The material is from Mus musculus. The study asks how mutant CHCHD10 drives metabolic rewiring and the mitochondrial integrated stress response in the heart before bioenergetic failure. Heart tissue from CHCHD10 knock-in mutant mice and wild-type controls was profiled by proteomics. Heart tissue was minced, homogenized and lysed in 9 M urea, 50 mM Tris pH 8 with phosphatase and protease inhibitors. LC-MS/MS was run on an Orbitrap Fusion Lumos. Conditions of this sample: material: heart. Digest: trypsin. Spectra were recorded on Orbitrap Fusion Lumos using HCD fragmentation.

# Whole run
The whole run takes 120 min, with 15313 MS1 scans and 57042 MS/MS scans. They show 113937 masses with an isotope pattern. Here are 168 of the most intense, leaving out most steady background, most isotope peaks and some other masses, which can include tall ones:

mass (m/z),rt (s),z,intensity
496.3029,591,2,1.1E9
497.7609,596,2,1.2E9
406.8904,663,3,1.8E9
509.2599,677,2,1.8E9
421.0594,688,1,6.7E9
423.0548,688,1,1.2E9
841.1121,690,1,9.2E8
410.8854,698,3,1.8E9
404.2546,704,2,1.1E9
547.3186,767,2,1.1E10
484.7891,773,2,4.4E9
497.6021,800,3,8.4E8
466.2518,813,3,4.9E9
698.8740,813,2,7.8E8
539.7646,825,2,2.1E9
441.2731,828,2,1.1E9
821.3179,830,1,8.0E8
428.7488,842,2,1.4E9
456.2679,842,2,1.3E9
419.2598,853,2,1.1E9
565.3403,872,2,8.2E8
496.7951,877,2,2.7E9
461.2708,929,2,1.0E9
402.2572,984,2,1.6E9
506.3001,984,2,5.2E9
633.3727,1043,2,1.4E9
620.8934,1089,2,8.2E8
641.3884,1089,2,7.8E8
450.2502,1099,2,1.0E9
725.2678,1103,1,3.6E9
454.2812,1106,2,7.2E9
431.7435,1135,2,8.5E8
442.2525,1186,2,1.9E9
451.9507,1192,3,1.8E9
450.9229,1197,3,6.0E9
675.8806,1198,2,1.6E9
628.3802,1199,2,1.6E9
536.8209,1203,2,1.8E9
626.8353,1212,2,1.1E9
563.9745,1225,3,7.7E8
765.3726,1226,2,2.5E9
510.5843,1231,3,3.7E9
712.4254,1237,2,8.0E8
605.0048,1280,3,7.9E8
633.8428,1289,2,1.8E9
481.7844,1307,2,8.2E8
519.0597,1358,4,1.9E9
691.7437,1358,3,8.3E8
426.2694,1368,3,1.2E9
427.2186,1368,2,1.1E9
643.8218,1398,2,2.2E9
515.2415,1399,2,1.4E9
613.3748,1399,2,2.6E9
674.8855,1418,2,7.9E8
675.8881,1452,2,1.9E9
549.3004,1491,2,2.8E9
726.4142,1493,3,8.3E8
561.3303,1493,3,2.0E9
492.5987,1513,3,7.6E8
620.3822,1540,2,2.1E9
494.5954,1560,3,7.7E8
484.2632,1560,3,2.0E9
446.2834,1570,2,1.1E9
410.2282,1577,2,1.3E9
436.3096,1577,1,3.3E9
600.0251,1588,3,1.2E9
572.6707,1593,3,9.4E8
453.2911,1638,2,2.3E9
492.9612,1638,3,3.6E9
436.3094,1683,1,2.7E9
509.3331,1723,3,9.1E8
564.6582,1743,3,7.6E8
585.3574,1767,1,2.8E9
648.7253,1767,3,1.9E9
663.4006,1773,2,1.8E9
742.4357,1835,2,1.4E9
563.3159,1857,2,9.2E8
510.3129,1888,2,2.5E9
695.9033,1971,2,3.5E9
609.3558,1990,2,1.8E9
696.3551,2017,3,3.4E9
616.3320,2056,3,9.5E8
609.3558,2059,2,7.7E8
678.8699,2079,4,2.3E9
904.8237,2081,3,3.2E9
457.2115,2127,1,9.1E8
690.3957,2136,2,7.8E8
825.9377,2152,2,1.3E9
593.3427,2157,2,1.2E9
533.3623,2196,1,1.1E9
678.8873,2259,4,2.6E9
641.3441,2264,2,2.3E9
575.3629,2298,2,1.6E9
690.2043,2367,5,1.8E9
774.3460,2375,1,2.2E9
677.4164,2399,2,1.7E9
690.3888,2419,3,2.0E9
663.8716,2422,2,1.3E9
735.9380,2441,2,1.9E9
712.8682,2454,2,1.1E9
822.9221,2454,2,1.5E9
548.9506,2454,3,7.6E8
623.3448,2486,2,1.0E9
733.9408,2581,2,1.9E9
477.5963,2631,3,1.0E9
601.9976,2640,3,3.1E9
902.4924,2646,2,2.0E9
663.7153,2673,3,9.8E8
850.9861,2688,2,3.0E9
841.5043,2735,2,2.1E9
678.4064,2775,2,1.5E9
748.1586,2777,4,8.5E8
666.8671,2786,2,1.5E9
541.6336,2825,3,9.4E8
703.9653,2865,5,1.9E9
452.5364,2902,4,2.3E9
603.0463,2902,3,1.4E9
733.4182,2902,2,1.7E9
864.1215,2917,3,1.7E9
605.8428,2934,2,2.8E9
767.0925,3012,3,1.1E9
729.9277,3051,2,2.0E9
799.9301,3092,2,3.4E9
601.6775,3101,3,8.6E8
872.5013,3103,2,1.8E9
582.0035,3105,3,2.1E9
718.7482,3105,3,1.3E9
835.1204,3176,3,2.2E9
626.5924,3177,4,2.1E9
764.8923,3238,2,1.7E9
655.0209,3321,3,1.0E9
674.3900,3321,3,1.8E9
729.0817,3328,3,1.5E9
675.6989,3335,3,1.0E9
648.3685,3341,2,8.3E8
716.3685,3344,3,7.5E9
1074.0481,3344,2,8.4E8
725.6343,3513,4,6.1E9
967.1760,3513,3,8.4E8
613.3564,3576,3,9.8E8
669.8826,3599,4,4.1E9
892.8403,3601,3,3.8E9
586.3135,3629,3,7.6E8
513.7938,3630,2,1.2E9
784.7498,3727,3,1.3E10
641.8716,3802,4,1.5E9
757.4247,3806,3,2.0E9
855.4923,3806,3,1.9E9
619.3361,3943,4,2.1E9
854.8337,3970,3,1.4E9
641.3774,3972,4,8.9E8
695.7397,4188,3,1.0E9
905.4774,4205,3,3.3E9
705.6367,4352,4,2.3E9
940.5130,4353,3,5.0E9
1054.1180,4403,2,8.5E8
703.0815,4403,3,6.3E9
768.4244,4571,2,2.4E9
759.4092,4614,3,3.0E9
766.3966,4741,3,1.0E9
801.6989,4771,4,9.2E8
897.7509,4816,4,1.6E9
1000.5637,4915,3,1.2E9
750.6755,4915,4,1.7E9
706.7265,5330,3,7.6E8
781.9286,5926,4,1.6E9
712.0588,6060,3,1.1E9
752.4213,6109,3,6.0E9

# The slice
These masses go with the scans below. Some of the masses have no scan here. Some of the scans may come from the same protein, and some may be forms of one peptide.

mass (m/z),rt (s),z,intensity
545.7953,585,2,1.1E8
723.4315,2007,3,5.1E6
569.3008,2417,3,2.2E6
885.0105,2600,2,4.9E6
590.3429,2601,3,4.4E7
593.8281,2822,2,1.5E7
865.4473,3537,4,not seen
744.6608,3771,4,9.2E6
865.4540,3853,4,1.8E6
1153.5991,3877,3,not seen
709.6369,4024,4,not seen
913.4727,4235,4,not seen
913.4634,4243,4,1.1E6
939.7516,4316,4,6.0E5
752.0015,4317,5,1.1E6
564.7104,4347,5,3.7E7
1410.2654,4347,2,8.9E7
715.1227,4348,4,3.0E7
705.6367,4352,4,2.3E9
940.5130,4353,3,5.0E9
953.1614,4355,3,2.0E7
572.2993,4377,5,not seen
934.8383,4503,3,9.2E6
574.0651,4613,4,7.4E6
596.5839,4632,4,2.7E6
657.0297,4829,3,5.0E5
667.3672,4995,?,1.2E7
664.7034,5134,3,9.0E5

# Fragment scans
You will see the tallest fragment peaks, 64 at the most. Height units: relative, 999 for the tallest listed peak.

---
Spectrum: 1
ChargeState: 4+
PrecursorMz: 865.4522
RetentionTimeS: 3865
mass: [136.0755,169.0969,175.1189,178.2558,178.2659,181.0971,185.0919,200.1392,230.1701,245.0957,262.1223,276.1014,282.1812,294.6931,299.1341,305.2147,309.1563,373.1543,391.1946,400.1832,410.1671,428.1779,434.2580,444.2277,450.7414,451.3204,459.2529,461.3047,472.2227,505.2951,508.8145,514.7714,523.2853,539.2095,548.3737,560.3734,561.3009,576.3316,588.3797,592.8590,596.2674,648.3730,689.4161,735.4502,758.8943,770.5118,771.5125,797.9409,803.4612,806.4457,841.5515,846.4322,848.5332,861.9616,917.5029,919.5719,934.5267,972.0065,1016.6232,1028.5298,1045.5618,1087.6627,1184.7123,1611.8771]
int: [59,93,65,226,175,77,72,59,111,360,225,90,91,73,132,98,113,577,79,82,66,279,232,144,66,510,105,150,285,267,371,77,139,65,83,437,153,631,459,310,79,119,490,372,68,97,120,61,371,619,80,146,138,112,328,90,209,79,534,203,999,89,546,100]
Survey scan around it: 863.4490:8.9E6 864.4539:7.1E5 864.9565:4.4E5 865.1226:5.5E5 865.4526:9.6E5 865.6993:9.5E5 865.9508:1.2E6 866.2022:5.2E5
Identified fragments:
mz,ion
451.3204,y1
588.3797,y2
294.6931,y2^2+
735.4502,y3
848.5332,y4
919.5719,y5
1016.6232,y6
508.8145,y6^2+
1087.6627,y7
1184.7123,y8
592.8590,y8^2+
1611.8771,y12
806.4457,y12^2+
972.0065,y15^2+
434.2580,b1
505.2951,b2
576.3316,b3
689.4161,b4
803.4612,b5
917.5029,b6
1045.5618,b7
648.3730,y9-18^2+
861.9616,y13-18^2+
1028.5298,b7-17
169.0969,internal PA
185.0919,internal PS
245.0957,internal PM[Oxidation]
276.1014,internal M[Oxidation]Q
282.1812,internal PAL
299.1341,internal PSN
373.1543,internal QPM[Oxidation]
428.1779,internal EPSN
472.2227,internal PM[Oxidation]QV
596.2674,internal PSNEPA
305.2147,whole tag
Peptide call: [TMTpro]-EAALNNQPM[Oxidation]QVMAEPSNEPAPALFHK[TMTpro] (confidence 95%)

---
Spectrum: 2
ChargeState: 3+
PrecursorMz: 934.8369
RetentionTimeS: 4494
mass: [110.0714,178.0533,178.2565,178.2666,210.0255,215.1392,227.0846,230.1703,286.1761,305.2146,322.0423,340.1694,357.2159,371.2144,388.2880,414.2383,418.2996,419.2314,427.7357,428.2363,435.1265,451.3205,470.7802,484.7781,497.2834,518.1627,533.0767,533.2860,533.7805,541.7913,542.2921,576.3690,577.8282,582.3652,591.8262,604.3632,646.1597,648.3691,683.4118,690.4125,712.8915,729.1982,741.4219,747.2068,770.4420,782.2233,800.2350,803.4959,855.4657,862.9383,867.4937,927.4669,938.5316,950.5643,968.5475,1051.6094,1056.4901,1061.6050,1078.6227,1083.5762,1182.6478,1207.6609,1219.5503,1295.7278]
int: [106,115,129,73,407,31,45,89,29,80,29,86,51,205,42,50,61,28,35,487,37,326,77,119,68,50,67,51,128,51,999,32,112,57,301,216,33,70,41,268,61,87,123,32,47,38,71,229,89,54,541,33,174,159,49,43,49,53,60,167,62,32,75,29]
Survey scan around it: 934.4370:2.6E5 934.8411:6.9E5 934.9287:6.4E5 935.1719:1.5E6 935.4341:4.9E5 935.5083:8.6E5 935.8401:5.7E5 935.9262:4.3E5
Identified fragments:
mz,ion
451.3205,y1
690.4125,y4
803.4959,y5
950.5643,y6
1078.6227,y7
1207.6609,y8
418.2996,b1
604.3632,b3
741.4219,b4
371.2144,b4^2+
855.4657,b5
428.2363,b5^2+
968.5475,b6
484.7781,b6^2+
1083.5762,b7
542.2921,b7^2+
1182.6478,b8
591.8262,b8^2+
1295.7278,b9
648.3691,b9^2+
712.8915,b10^2+
862.9383,b13^2+
1061.6050,y7-17
419.2314,b5-18^2+
533.2860,b7-18^2+
533.7805,b7-17^2+
576.3690,a3
110.0714,immonium H
305.2146,whole tag
Peptide call: [TMTpro]-LGEHNIDVLEGNEQFIN[Ammonia-loss]AAK[TMTpro] (confidence 60%)

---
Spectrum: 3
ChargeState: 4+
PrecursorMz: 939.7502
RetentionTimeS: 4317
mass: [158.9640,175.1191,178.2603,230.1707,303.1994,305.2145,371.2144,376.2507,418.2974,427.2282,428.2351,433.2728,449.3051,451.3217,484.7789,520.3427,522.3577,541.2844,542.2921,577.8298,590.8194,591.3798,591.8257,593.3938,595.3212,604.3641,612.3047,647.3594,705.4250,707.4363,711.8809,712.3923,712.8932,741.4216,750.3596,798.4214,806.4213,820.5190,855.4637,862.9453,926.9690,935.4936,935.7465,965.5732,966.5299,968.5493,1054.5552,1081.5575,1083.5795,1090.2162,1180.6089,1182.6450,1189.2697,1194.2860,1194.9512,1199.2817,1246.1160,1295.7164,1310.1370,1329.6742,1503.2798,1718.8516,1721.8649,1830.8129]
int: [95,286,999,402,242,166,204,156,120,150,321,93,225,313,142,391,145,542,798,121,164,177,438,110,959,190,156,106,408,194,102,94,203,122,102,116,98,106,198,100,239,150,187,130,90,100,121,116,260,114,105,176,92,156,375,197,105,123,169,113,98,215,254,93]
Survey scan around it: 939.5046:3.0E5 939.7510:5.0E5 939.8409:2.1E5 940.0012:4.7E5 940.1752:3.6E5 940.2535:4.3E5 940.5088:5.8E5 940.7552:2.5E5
Identified fragments:
mz,ion
418.2974,b1
604.3641,b3
741.4216,b4
371.2144,b4^2+
855.4637,b5
428.2351,b5^2+
968.5493,b6
484.7789,b6^2+
1083.5795,b7
542.2921,b7^2+
1182.6450,b8
591.8257,b8^2+
1295.7164,b9
712.8932,b10^2+
798.4214,b12^2+
862.9453,b13^2+
926.9690,b14^2+
935.4936,prec-17^4+
305.2145,whole tag
935.7465,prec-17^4+ M+1
Peptide call: [TMTpro]-LGEHNIDVLEGNEQFINAAK[TMTpro]IITHPNFN (confidence 90%)

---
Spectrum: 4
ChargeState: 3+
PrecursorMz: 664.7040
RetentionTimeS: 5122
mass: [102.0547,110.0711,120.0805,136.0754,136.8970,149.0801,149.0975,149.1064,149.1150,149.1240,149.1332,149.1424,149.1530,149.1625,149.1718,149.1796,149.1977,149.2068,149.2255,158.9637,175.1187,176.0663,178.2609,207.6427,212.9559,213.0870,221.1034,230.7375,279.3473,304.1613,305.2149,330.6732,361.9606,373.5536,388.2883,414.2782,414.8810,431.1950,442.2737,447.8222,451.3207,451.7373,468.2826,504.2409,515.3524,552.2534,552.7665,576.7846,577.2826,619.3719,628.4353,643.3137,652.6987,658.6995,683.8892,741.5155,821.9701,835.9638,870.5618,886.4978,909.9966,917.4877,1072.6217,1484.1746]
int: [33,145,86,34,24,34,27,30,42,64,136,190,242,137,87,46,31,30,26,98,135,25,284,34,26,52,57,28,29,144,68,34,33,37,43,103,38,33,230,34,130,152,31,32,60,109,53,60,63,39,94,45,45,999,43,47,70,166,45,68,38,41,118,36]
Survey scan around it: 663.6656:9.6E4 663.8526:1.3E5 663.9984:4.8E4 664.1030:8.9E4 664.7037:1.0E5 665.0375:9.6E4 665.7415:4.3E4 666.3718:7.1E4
Identified fragments: nothing assigned
Peptide call: no reliable match

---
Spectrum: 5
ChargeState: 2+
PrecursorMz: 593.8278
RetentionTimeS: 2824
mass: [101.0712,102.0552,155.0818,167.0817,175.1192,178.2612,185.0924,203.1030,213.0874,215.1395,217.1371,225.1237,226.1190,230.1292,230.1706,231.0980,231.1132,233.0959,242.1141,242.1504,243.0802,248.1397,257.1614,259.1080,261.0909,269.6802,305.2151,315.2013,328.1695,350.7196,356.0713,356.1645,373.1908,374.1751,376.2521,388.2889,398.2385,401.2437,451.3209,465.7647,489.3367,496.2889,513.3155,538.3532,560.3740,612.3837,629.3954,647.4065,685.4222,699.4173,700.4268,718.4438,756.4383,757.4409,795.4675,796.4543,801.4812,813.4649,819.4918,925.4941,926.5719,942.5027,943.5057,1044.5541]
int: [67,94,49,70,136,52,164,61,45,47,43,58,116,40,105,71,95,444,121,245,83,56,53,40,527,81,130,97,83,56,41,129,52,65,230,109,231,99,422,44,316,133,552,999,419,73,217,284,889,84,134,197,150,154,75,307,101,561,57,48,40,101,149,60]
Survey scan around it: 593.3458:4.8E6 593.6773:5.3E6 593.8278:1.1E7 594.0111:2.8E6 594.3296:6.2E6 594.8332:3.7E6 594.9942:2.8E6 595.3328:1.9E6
Identified fragments:
mz,ion
451.3209,y1
538.3532,y2
685.4222,y3
926.5719,y5
261.0909,b2
374.1751,b3
795.4675,y4-18
796.4543,y4-17
398.2385,y4-18^2+
243.0802,b2-18
356.1645,b3-18
102.0552,a1
233.0959,a2
242.1504,internal IQ
373.1908,internal MIQ
101.0712,immonium Q
305.2151,whole tag
Peptide call: EMIQFSK[TMTpro] (confidence 95%)

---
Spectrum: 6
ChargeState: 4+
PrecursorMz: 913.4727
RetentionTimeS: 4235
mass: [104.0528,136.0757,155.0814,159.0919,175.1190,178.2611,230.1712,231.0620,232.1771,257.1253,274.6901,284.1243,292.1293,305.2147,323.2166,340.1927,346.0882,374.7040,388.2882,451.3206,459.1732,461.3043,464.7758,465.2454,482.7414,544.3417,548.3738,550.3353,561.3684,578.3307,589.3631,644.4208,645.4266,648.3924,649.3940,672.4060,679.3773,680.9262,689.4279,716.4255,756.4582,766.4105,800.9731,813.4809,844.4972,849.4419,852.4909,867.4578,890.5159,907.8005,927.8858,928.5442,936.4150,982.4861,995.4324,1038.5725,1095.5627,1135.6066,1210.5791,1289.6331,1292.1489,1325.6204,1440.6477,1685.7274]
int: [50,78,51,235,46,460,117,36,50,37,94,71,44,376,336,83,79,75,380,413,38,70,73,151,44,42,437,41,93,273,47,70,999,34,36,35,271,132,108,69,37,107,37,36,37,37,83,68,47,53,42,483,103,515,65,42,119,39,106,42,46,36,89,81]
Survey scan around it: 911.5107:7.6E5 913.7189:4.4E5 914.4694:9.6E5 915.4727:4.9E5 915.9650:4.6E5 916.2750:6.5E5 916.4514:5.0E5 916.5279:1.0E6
Identified fragments:
mz,ion
451.3206,y1
548.3738,y2
274.6901,y2^2+
645.4266,y3
323.2166,y3^2+
928.5442,y6
464.7758,y6^2+
680.9262,y7^2+
890.5159,y10^2+
465.2454,b1
578.3307,b2
679.3773,b3
766.4105,b4
867.4578,b5
982.4861,b6
1095.5627,b7
1325.6204,b9
1440.6477,b10
1685.7274,b12
756.4582,y4-18
813.4809,y5-18
849.4419,b5-18
550.3353,a2
155.0814,internal PG
231.0620,internal DD
257.1253,internal QQ
284.1243,internal PGE
292.1293,internal YQ
346.0882,internal DDD
459.1732,internal DIDD
561.3684,internal QK[TMTpro]
689.4279,internal QQK[TMTpro]
716.4255,internal K[TMTpro]PGE
852.4909,internal YQQK[TMTpro]
104.0528,immonium M
136.0757,immonium Y
159.0919,immonium W
305.2147,whole tag
Peptide call: [TMTpro]-C[Carbamidomethyl]ITSTDIDDDMNWYQQK[TMTpro]PGEPPK[TMTpro] (confidence 90%)

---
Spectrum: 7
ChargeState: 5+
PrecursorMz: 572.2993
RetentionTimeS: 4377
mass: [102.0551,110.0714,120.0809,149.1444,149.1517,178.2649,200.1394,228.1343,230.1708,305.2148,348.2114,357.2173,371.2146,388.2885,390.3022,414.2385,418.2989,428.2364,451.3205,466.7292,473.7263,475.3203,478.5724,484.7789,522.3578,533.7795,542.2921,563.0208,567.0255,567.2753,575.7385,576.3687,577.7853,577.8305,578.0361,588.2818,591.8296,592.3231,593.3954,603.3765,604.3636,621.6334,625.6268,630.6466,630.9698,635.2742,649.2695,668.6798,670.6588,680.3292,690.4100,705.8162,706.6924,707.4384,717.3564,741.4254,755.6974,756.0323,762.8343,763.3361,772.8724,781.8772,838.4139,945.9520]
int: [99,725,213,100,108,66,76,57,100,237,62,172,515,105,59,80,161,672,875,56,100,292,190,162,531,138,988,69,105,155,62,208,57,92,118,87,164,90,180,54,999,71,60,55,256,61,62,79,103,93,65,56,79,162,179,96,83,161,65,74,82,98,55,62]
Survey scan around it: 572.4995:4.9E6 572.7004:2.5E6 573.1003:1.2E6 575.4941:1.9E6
Against scan 3, this peptide measures about 898.51 Da lighter. Recurring here: scan 3's b1, b3, b4, b4^2+, b5^2+, b6^2+, b7^2+ and b8^2+.
Identified fragments:
mz,ion
451.3205,y1
522.3578,y2
593.3954,y3
707.4384,y4
717.3564,y10^2+
781.8772,y11^2+
838.4139,y12^2+
418.2989,b1
475.3203,b2
604.3636,b3
741.4254,b4
371.2146,b4^2+
428.2364,b5^2+
484.7789,b6^2+
542.2921,b7^2+
591.8296,b8^2+
945.9520,b14^2+
690.4100,y4-17
680.3292,y9-17^2+
772.8724,y11-18^2+
533.7795,b7-17^2+
390.3022,a1
576.3687,a3
200.1394,internal NI-28
228.1343,internal NI
102.0551,immonium E
110.0714,immonium H
120.0809,immonium F
305.2148,whole tag
Peptide call: [TMTpro]-LGEHNIDVLEGNEQFINAAK[TMTpro] with a calcium ion in place of two protons (+37.947 Da); the site is not settled (confidence 90%)

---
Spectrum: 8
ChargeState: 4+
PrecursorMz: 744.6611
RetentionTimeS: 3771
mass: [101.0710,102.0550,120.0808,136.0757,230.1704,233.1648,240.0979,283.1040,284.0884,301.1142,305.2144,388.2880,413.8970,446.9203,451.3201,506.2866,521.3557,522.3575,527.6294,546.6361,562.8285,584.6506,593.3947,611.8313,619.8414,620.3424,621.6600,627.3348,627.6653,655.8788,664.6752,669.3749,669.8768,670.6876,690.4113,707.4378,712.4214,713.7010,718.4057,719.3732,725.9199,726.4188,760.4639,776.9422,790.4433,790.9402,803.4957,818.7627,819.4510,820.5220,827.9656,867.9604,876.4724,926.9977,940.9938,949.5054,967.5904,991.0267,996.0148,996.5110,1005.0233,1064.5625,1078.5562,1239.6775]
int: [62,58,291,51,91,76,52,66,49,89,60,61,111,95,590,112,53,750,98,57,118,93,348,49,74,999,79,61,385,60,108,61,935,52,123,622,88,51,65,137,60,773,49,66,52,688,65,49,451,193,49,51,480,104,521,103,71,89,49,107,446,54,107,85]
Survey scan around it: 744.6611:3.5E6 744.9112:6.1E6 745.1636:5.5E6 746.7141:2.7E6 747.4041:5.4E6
Compared with scan 7, the neutral mass is about 118.16 Da heavier. Shared peaks include that scan's y1, y2, y3 and y4. Moved by the same mass, divided by the ion's charge: scan 7's b14^2+ to 1005.0233 (b15^2+ here).
Identified fragments:
mz,ion
451.3201,y1
522.3575,y2
593.3947,y3
707.4378,y4
820.5220,y5
967.5904,y6
760.4639,b4
506.2866,b6^2+
562.8285,b7^2+
1239.6775,b8
620.3424,b8^2+
413.8970,b8^3+
669.8768,b9^2+
446.9203,b9^3+
726.4188,b10^2+
790.9402,b11^2+
527.6294,b11^3+
819.4510,b12^2+
546.6361,b12^3+
876.4724,b13^2+
584.6506,b13^3+
940.9938,b14^2+
627.6653,b14^3+
1005.0233,b15^2+
1078.5562,b16^2+
719.3732,b16^3+
818.7627,b19^3+
690.4113,y4-17
803.4957,y5-17
611.8313,b8-17^2+
867.9604,b13-17^2+
996.0148,b15-18^2+
996.5110,b15-17^2+
283.1040,internal EGN-18
301.1142,internal EGN
101.0710,immonium Q
102.0550,immonium E
120.0808,immonium F
305.2144,whole tag
Peptide call: [TMTpro]-RLGEHNIDVLEGNEQFINAAK[TMTpro] (confidence 99%)

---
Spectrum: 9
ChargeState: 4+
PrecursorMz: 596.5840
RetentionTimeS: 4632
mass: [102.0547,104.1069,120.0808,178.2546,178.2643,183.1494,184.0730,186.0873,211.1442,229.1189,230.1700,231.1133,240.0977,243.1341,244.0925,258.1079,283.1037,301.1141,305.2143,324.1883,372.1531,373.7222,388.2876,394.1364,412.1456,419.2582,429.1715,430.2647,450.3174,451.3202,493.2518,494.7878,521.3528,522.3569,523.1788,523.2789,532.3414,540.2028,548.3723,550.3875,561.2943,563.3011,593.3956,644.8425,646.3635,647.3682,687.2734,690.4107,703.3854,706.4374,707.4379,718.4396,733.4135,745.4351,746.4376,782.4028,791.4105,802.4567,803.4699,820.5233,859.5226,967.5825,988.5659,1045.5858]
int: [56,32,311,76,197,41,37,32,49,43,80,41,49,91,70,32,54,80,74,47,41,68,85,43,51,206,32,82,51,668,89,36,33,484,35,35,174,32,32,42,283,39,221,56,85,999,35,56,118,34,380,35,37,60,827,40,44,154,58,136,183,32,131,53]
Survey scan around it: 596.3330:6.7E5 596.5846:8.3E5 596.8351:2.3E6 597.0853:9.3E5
Against scan 8, this peptide measures about 592.31 Da lighter. Shared peaks include that scan's y1, y2, y3, y4, y5 and y6. Shifted by that mass: scan 8's b8 to 647.3682 (b3 here).
Identified fragments:
mz,ion
451.3202,y1
522.3569,y2
593.3956,y3
707.4379,y4
820.5233,y5
967.5825,y6
419.2582,b1
532.3414,b2
647.3682,b3
746.4376,b4
859.5226,b5
988.5659,b6
1045.5858,b7
690.4107,y4-17
718.4396,a4
186.0873,internal NA
229.1189,internal ID
240.0977,internal EQ-18
243.1341,internal LE
244.0925,internal NE
258.1079,internal EQ
283.1037,internal EGN-18
301.1141,internal EGN
372.1531,internal NEQ
429.1715,internal GNEQ
102.0547,immonium E
120.0808,immonium F
305.2143,whole tag
Peptide call: [TMTpro]-NIDVLEGNEQFINAAK[TMTpro] (confidence 99%)

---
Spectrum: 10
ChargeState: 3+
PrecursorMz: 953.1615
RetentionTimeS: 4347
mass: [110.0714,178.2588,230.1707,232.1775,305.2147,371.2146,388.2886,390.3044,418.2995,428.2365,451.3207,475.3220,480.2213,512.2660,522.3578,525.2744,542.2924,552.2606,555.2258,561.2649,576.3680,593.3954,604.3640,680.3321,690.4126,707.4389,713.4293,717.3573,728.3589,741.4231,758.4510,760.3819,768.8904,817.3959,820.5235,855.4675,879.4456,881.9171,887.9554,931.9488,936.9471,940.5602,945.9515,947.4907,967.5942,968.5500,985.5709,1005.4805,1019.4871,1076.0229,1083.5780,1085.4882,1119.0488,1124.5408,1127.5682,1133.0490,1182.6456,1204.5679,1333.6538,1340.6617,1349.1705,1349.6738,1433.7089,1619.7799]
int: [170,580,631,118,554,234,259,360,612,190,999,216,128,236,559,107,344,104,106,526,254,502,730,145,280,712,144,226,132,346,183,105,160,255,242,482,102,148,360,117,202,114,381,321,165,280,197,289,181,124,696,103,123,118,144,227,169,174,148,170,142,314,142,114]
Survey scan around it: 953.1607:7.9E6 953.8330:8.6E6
Identified fragments: nothing assigned
Peptide call: unknown

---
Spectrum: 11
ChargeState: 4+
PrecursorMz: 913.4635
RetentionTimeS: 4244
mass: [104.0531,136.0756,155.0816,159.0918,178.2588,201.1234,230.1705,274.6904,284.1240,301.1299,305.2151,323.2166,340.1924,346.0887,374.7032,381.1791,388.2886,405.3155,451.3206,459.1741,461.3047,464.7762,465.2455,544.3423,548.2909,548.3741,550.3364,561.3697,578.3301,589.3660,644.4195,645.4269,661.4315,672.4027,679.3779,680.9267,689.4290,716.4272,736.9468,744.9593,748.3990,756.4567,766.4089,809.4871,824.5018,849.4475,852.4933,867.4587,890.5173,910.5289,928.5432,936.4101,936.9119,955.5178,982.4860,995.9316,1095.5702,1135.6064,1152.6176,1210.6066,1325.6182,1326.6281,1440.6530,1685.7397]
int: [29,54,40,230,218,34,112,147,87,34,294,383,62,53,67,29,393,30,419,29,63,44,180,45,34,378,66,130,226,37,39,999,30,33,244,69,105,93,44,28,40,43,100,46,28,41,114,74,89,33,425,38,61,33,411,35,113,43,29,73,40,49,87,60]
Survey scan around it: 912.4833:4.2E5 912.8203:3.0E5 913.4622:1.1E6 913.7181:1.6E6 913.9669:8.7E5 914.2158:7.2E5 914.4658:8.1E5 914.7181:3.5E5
Same precursor as scan 6 and at about the same time. Recurring here: scan 6's y2, y2^2+, y3, y3^2+, y6, y6^2+, y7^2+ and y10^2+.
Identified fragments:
mz,ion
451.3206,y1
548.3741,y2
274.6904,y2^2+
645.4269,y3
323.2166,y3^2+
928.5432,y6
464.7762,y6^2+
680.9267,y7^2+
744.9593,y8^2+
890.5173,y10^2+
465.2455,b1
578.3301,b2
679.3779,b3
766.4089,b4
867.4587,b5
982.4860,b6
1095.5702,b7
1210.6066,b8
1325.6182,b9
1440.6530,b10
1685.7397,b12
756.4567,y4-18
910.5289,y6-18
748.3990,b4-18
849.4475,b5-18
550.3364,a2
155.0816,internal PG
284.1240,internal PGE
301.1299,internal NW
346.0887,internal DDD
381.1791,internal PGEP
459.1741,internal DIDD
561.3697,internal QK[TMTpro]
689.4290,internal QQK[TMTpro]
716.4272,internal K[TMTpro]PGE
852.4933,internal YQQK[TMTpro]
104.0531,immonium M
136.0756,immonium Y
159.0918,immonium W
305.2151,whole tag
1326.6281,b9 M+1
Peptide call: [TMTpro]-C[Carbamidomethyl]ITSTDIDDDMNWYQQK[TMTpro]PGEPPK[TMTpro] (confidence 99%)

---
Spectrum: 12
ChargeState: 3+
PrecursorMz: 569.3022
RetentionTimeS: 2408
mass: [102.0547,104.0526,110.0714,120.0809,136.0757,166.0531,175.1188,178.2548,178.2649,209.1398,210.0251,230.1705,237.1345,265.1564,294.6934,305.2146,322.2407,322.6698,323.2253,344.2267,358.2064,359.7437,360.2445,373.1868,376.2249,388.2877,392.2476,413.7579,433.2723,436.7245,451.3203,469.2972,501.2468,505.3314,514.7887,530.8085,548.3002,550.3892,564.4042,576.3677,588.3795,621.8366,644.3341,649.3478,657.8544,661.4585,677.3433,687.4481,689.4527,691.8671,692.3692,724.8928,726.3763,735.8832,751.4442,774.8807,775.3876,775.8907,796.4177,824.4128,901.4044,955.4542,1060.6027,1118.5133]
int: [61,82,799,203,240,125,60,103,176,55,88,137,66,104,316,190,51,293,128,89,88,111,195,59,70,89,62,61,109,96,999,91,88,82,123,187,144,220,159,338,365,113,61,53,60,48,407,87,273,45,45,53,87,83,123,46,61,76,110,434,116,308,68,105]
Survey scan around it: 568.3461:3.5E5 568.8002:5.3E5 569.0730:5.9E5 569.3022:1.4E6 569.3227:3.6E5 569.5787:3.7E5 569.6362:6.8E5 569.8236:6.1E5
Identified fragments:
mz,ion
451.3203,y1
588.3795,y2
294.6934,y2^2+
751.4442,y3
376.2249,y3^2+
433.2723,b1
548.3002,b2
677.3433,b3
824.4128,b4
955.4542,b5
1118.5133,b6
649.3478,a3
796.4177,a4
102.0547,immonium E
104.0526,immonium M
110.0714,immonium H
120.0809,immonium F
136.0757,immonium Y
305.2146,whole tag
Peptide call: [TMTpro]-QN[Deamidated]EFMYHK[TMTpro] (confidence 99%)

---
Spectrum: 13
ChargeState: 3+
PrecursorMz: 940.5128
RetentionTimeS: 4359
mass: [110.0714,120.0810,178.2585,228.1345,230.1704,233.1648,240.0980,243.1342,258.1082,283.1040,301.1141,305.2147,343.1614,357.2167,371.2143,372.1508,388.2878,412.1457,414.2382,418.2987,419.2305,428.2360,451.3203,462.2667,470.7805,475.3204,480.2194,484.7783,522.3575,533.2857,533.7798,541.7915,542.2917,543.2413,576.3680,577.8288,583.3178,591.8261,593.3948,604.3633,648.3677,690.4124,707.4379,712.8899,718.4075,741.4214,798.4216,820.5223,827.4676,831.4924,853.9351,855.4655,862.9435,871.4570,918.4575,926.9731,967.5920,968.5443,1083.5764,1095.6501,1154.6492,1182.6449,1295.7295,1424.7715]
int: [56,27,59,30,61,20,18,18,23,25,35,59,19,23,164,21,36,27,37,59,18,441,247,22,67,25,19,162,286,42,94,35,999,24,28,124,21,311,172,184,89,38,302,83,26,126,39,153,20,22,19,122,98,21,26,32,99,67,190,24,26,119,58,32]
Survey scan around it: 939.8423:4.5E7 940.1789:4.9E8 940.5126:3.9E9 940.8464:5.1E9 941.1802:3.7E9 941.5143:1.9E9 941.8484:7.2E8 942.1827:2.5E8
Against scan 7, the neutral mass is about 37.94 Da lighter. Shared peaks include scan 7's b5^2+, b6^2+, b7^2+, b8^2+, y1, y2, y3 and y4. Shifted by that mass, divided by the ion's charge: scan 7's b14^2+ to 926.9731.
Identified fragments:
mz,ion
451.3203,y1
522.3575,y2
593.3948,y3
707.4379,y4
820.5223,y5
967.5920,y6
1095.6501,y7
418.2987,b1
475.3204,b2
604.3633,b3
741.4214,b4
371.2143,b4^2+
855.4655,b5
428.2360,b5^2+
968.5443,b6
484.7783,b6^2+
1083.5764,b7
542.2917,b7^2+
1182.6449,b8
591.8261,b8^2+
1295.7295,b9
648.3677,b9^2+
1424.7715,b10
712.8899,b10^2+
798.4216,b12^2+
862.9435,b13^2+
926.9731,b14^2+
690.4124,y4-17
419.2305,b5-18^2+
533.2857,b7-18^2+
533.7798,b7-17^2+
583.3178,b8-17^2+
853.9351,b13-18^2+
918.4575,b14-17^2+
576.3680,a3
827.4676,a5
1154.6492,a8
228.1345,internal NI
240.0980,internal EQ-18
243.1342,internal LE
258.1082,internal EQ
283.1040,internal EGN-18
301.1141,internal EGN
343.1614,internal NID
372.1508,internal NEQ
480.2194,internal HNID
110.0714,immonium H
120.0810,immonium F
305.2147,whole tag
Peptide call: [TMTpro]-LGEHNIDVLEGNEQFINAAK[TMTpro] (confidence 99%)

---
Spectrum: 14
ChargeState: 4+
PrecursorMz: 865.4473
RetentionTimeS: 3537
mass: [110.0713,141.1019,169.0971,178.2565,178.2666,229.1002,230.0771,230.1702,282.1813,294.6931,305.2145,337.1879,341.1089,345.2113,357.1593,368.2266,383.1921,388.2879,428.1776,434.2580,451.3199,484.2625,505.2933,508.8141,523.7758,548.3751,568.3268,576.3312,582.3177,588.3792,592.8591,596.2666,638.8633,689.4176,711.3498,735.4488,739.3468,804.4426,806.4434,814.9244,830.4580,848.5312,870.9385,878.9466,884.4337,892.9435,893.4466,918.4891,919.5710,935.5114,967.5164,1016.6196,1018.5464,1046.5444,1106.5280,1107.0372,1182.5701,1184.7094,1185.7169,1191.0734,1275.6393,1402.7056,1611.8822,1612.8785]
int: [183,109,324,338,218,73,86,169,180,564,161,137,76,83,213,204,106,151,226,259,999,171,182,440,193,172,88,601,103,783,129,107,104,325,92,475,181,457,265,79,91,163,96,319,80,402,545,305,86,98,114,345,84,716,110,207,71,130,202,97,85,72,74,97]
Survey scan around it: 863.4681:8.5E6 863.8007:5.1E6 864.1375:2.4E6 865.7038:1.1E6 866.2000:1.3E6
Identified fragments:
mz,ion
451.3199,y1
588.3792,y2
294.6931,y2^2+
735.4488,y3
368.2266,y3^2+
848.5312,y4
919.5710,y5
1016.6196,y6
508.8141,y6^2+
1184.7094,y8
592.8591,y8^2+
1611.8822,y12
806.4434,y12^2+
434.2580,b1
505.2933,b2
576.3312,b3
689.4176,b4
141.1019,internal PA-28
169.0971,internal PA
229.1002,internal PM
282.1813,internal PAL
337.1879,internal PAPA
357.1593,internal QPM
428.1776,internal EPSN
596.2666,internal PSNEPA
110.0713,immonium H
305.2145,whole tag
1612.8785,y12 M+1
Peptide call: [TMTpro]-EAALNNQPMQVM[Oxidation]AEPSNEPAPALFHK[TMTpro] (confidence 45%); [TMTpro]-EAALNNQPM[Oxidation]QVMAEPSNEPAPALFHK[TMTpro] (confidence 45%)
Positional isomers that this scan does not fully resolve.

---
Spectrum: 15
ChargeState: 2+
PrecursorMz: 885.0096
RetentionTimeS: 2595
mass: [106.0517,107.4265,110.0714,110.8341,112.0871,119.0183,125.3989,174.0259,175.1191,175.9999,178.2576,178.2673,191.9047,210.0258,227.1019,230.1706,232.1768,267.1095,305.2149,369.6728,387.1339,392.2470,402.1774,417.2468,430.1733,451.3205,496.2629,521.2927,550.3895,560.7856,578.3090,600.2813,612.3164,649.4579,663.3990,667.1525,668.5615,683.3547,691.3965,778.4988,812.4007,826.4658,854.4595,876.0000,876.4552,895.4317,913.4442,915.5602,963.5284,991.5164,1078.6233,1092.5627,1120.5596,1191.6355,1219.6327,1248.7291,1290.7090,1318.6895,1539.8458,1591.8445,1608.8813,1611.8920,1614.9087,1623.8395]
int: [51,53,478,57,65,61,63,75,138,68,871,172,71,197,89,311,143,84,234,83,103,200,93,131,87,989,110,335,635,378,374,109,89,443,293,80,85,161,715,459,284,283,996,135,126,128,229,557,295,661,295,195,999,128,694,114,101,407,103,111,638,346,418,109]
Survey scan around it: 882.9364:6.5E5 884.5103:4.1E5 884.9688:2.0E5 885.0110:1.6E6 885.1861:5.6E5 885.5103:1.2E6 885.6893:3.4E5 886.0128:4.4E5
Identified fragments:
mz,ion
451.3205,y1
550.3895,y2
649.4579,y3
778.4988,y4
915.5602,y5
1078.6233,y6
1248.7291,y8
392.2470,b1
521.2927,b2
578.3090,b3
691.3965,b4
854.4595,b5
991.5164,b6
496.2629,b6^2+
1120.5596,b7
560.7856,b7^2+
1219.6327,b8
1318.6895,b9
663.3990,a4
826.4658,a5
963.5284,a6
1092.5627,a7
1191.6355,a8
1290.7090,a9
876.0000,prec-18^2+
267.1095,internal HE
430.1733,internal YHE
110.0714,immonium H
305.2149,whole tag
Peptide call: [TMTpro]-SEGLYHEVVK[TMTpro] (confidence 99%)

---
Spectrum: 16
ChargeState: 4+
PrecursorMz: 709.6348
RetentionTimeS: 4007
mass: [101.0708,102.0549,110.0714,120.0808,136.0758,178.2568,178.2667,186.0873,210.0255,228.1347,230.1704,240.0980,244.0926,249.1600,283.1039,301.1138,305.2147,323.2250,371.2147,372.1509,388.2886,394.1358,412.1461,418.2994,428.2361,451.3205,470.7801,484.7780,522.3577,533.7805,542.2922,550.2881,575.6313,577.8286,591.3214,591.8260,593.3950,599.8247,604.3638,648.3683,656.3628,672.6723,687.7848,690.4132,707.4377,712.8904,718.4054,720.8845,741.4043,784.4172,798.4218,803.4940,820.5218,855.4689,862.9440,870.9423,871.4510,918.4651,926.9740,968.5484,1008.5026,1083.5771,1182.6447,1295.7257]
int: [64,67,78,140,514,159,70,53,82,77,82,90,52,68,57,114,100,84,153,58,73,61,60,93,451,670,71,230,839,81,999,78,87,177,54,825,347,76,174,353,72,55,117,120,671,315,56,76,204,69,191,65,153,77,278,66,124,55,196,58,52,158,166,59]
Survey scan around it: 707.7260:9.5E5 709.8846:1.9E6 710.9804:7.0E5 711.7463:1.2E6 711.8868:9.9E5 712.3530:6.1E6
Identified fragments: nothing assigned
Peptide call: no peptide assigned

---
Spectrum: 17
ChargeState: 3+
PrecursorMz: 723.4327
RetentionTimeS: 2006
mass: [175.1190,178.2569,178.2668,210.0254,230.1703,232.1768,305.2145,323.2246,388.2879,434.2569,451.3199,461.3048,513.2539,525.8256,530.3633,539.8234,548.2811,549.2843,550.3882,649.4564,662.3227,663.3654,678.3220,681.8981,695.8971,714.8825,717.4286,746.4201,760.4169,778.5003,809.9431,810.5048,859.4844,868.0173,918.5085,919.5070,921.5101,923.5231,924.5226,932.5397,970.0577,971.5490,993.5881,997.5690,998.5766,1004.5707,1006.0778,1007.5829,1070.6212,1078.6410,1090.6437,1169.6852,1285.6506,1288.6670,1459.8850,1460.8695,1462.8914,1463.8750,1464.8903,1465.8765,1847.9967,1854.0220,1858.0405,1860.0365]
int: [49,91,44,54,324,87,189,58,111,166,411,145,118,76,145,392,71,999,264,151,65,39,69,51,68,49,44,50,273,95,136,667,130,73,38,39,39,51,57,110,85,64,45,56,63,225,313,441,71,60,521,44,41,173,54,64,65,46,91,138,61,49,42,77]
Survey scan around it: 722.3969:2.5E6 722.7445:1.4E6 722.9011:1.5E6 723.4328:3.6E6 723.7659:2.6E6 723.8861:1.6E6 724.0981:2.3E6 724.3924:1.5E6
Identified fragments:
mz,ion
451.3199,y1
550.3882,y2
649.4564,y3
778.5003,y4
993.5881,y6
1090.6437,y7
810.5048,y9^2+
868.0173,y10^2+
434.2569,b1
549.2843,b2
1078.6410,b4
539.8234,b4^2+
695.8971,b7^2+
760.4169,b8^2+
809.9431,b9^2+
859.4844,b10^2+
717.4286,prec-18^3+
530.3633,internal PK[TMTpro]
971.5490,internal PK[TMTpro]PSQE
305.2145,whole tag
Peptide call: [TMTpro]-EDPK[TMTpro]PSQEVVK[TMTpro] (confidence 99%)

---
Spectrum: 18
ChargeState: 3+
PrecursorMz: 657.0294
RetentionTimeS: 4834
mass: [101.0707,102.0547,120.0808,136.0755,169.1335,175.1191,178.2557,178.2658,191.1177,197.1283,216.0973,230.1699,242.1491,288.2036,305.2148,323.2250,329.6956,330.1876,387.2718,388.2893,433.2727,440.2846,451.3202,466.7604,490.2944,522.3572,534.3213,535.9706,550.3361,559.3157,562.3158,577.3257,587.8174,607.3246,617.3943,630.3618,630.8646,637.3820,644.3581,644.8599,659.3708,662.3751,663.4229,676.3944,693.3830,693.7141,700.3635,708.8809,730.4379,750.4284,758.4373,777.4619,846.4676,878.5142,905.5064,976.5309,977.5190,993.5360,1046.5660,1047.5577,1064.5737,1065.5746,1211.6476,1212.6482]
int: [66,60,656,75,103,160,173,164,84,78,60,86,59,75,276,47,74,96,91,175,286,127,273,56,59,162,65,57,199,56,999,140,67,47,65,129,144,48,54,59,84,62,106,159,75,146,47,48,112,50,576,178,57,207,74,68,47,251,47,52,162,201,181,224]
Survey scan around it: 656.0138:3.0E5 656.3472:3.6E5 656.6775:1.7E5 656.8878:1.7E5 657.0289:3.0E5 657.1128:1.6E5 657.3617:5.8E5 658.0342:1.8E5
Identified fragments:
mz,ion
175.1191,y1
288.2036,y2
387.2718,y3
550.3361,y4
663.4229,y5
777.4619,y6
878.5142,y7
993.5360,y8
1064.5737,y9
1211.6476,y10
433.2727,b1
562.3158,b2
659.3708,b3
758.4373,b4
905.5064,b5
1046.5660,y9-18
534.3213,a2
730.4379,a4
169.1335,internal PV-28
197.1283,internal PV
216.0973,internal TN
101.0707,immonium Q
102.0547,immonium E
120.0808,immonium F
136.0755,immonium Y
305.2148,whole tag
1065.5746,y9 M+1
1212.6482,y10 M+1
Peptide call: [TMTpro]-QEPVFADTNLYVLR (confidence 99%)

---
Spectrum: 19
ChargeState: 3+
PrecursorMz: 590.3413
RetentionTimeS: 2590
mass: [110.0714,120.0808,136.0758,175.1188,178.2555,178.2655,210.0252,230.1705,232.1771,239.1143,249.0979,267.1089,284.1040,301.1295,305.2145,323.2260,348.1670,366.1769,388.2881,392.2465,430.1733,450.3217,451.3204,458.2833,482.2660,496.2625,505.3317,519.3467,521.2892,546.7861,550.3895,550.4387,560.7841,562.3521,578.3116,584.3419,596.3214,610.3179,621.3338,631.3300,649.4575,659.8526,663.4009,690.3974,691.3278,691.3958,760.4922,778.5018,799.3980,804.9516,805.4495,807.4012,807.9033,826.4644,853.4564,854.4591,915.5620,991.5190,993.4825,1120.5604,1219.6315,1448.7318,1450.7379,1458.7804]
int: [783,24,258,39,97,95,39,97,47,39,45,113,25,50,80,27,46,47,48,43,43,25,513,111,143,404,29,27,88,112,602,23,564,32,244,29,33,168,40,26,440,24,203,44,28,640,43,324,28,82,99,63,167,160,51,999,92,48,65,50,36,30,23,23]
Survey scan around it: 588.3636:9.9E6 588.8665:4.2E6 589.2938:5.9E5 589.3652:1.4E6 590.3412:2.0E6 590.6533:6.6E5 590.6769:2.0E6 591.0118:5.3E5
The same neutral mass as scan 15, in a different charge state and at about the same time. Shared peaks include that scan's b7, b7^2+, b8, y1, y2, y3, y4 and y5.
Identified fragments:
mz,ion
451.3204,y1
550.3895,y2
649.4575,y3
778.5018,y4
915.5620,y5
458.2833,y5^2+
392.2465,b1
521.2892,b2
578.3116,b3
691.3958,b4
854.4591,b5
991.5190,b6
496.2625,b6^2+
1120.5604,b7
560.7841,b7^2+
1219.6315,b8
610.3179,b8^2+
659.8526,b9^2+
760.4922,y4-18
663.4009,a4
826.4644,a5
584.3419,prec-18^3+
239.1143,internal HE-28
249.0979,internal HE-18
267.1089,internal HE
301.1295,internal YH
348.1670,internal HEV-18
366.1769,internal HEV
430.1733,internal YHE
110.0714,immonium H
136.0758,immonium Y
305.2145,whole tag
Peptide call: [TMTpro]-SEGLYHEVVK[TMTpro] (confidence 99%)

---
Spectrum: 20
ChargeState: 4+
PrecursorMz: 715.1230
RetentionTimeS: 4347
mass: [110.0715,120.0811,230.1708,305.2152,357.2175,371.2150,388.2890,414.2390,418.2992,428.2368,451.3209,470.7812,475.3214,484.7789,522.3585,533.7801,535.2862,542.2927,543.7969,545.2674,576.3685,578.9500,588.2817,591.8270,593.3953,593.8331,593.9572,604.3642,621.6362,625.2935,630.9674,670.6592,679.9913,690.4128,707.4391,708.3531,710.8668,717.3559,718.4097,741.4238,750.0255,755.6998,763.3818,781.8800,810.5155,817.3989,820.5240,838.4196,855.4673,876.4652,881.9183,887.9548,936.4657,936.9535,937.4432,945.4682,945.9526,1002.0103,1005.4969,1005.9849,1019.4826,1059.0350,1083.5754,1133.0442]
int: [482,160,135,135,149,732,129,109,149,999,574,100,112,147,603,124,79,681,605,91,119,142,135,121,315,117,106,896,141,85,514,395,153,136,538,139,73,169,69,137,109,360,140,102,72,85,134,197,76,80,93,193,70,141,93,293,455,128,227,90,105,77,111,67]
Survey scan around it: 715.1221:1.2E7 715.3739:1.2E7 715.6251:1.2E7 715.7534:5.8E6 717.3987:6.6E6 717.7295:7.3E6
Same neutral mass as scan 7, at another charge and at about the same time. A modification may sit on another residue here, which would move the fragments between the two sites. The peaks in common include scan 7's b8^2+, b14^2+, y1, y2, y3, y4, y11^2+ and y12^2+.
Identified fragments:
mz,ion
451.3209,y1
522.3585,y2
593.3953,y3
707.4391,y4
820.5240,y5
781.8800,y11^2+
838.4196,y12^2+
887.9548,y13^2+
945.4682,y14^2+
1002.0103,y15^2+
1059.0350,y16^2+
418.2992,b1
475.3214,b2
604.3642,b3
741.4238,b4
371.2150,b4^2+
855.4673,b5
428.2368,b5^2+
484.7789,b6^2+
1083.5754,b7
542.2927,b7^2+
591.8270,b8^2+
817.3989,b12^2+
881.9183,b13^2+
945.9526,b14^2+
1019.4826,b15^2+
1133.0442,b17^2+
690.4128,y4-17
936.4657,y14-18^2+
533.7801,b7-17^2+
937.4432,b14-17^2+
576.3685,a3
710.8668,prec-17^4+
110.0715,immonium H
120.0811,immonium F
305.2152,whole tag
Peptide call: [TMTpro]-LGEHNIDVLEGNEQFINAAK[TMTpro] with a calcium ion in place of two protons (+37.947 Da) (unlocalised) (confidence 90%)

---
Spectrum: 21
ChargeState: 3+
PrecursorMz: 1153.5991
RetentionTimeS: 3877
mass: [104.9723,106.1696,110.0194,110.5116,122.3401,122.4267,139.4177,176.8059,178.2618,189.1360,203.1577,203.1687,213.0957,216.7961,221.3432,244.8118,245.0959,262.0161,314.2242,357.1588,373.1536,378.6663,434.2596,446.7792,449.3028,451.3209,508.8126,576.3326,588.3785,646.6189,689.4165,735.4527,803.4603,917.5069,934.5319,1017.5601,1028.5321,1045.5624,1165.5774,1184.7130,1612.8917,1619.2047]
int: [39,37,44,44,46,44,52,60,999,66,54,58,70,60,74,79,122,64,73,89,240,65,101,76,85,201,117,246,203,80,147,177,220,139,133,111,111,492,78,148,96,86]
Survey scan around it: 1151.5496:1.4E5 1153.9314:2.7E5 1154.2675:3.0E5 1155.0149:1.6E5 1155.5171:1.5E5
Identified fragments:
mz,ion
451.3209,y1
588.3785,y2
735.4527,y3
508.8126,y6^2+
1184.7130,y8
434.2596,b1
576.3326,b3
689.4165,b4
803.4603,b5
917.5069,b6
1045.5624,b7
1028.5321,b7-17
245.0959,internal PM[Oxidation]
373.1536,internal QPM[Oxidation]
Peptide call: [TMTpro]-EAALNNQPM[Oxidation]QVMAEPSNEPAPALFHK[TMTpro] (confidence 50%); [TMTpro]-EAALNNQPMQVM[Oxidation]AEPSNEPAPALFHK[TMTpro] (confidence 40%)
Positional isomers that this scan does not fully resolve.

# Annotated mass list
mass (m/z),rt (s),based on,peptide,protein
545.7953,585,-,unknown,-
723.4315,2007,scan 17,[TMTpro]-EDPK[TMTpro]PSQEVVK[TMTpro],Smyd1
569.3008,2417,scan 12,[TMTpro]-QN[Deamidated]EFMYHK[TMTpro],Smyd1
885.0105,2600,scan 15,[TMTpro]-SEGLYHEVVK[TMTpro],Smyd1
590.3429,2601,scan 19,[TMTpro]-SEGLYHEVVK[TMTpro],Smyd1
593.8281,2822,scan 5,EMIQFSK[TMTpro],Smyd1
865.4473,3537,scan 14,[TMTpro]-EAALNNQPMQVM[Oxidation]AEPSNEPAPALFHK[TMTpro] (site uncertain),Smyd1
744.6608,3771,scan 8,[TMTpro]-RLGEHNIDVLEGNEQFINAAK[TMTpro],"Trypsin (P00761) of Sus scrofa, a contaminant"
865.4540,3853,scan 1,[TMTpro]-EAALNNQPM[Oxidation]QVMAEPSNEPAPALFHK[TMTpro],Smyd1
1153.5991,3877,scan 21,[TMTpro]-EAALNNQPM[Oxidation]QVMAEPSNEPAPALFHK[TMTpro] (site uncertain),Smyd1
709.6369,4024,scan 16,unknown,-
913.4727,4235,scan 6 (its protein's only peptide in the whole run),[TMTpro]-C[Carbamidomethyl]ITSTDIDDDMNWYQQK[TMTpro]PGEPPK[TMTpro],Igkv17-121 (rests on one peptide)
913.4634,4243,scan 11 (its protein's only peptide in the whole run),[TMTpro]-C[Carbamidomethyl]ITSTDIDDDMNWYQQK[TMTpro]PGEPPK[TMTpro],Igkv17-121 (rests on one peptide)
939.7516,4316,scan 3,[TMTpro]-LGEHNIDVLEGNEQFINAAK[TMTpro]IITHPNFN,"Trypsin (P00761) of Sus scrofa, a contaminant"
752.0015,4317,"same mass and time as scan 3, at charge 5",[TMTpro]-LGEHNIDVLEGNEQFINAAK[TMTpro]IITHPNFN,"Trypsin (P00761) of Sus scrofa, a contaminant"
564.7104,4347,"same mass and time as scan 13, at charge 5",[TMTpro]-LGEHNIDVLEGNEQFINAAK[TMTpro],"Trypsin (P00761) of Sus scrofa, a contaminant"
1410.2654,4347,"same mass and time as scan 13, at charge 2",[TMTpro]-LGEHNIDVLEGNEQFINAAK[TMTpro],"Trypsin (P00761) of Sus scrofa, a contaminant"
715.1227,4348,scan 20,[TMTpro]-LGEHNIDVLEGNEQFINAAK[TMTpro] + a calcium ion in place of two protons (+37.947 Da) (site open),"Trypsin (P00761) of Sus scrofa, a contaminant"
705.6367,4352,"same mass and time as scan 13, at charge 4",[TMTpro]-LGEHNIDVLEGNEQFINAAK[TMTpro],"Trypsin (P00761) of Sus scrofa, a contaminant"
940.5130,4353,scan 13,[TMTpro]-LGEHNIDVLEGNEQFINAAK[TMTpro],"Trypsin (P00761) of Sus scrofa, a contaminant"
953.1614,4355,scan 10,unknown,-
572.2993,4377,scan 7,"[TMTpro]-LGEHNIDVLEGNEQFINAAK[TMTpro] plus a calcium ion in place of two protons (+37.947 Da), site not determined","Trypsin (P00761) of Sus scrofa, a contaminant"
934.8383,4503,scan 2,[TMTpro]-LGEHNIDVLEGNEQFIN[Ammonia-loss]AAK[TMTpro] (uncertain),"Trypsin (P00761) of Sus scrofa, a contaminant, if the peptide is right"
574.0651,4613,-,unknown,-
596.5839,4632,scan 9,[TMTpro]-NIDVLEGNEQFINAAK[TMTpro],"Trypsin (P00761) of Sus scrofa, a contaminant"
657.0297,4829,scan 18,[TMTpro]-QEPVFADTNLYVLR,Smyd1
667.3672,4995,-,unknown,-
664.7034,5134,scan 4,unknown,-

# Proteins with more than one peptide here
- Scans 1, 5, 12, 14, 15, 17, 18, 19 and 21: 6 peptides of Histone-lysine N-methyltransferase Smyd1 (Smyd1, P97443). These scans cover residues 293-310, 321-330, 339-352, 453-460 and 463-488 of its 490 residues.
- Scans 3, 7, 8, 9, 13 and 20: 4 peptides of Trypsin (P00761, Sus scrofa), a common contaminant. These scans cover residues 57-85 of its 231 residues. Scan 2 may belong here too.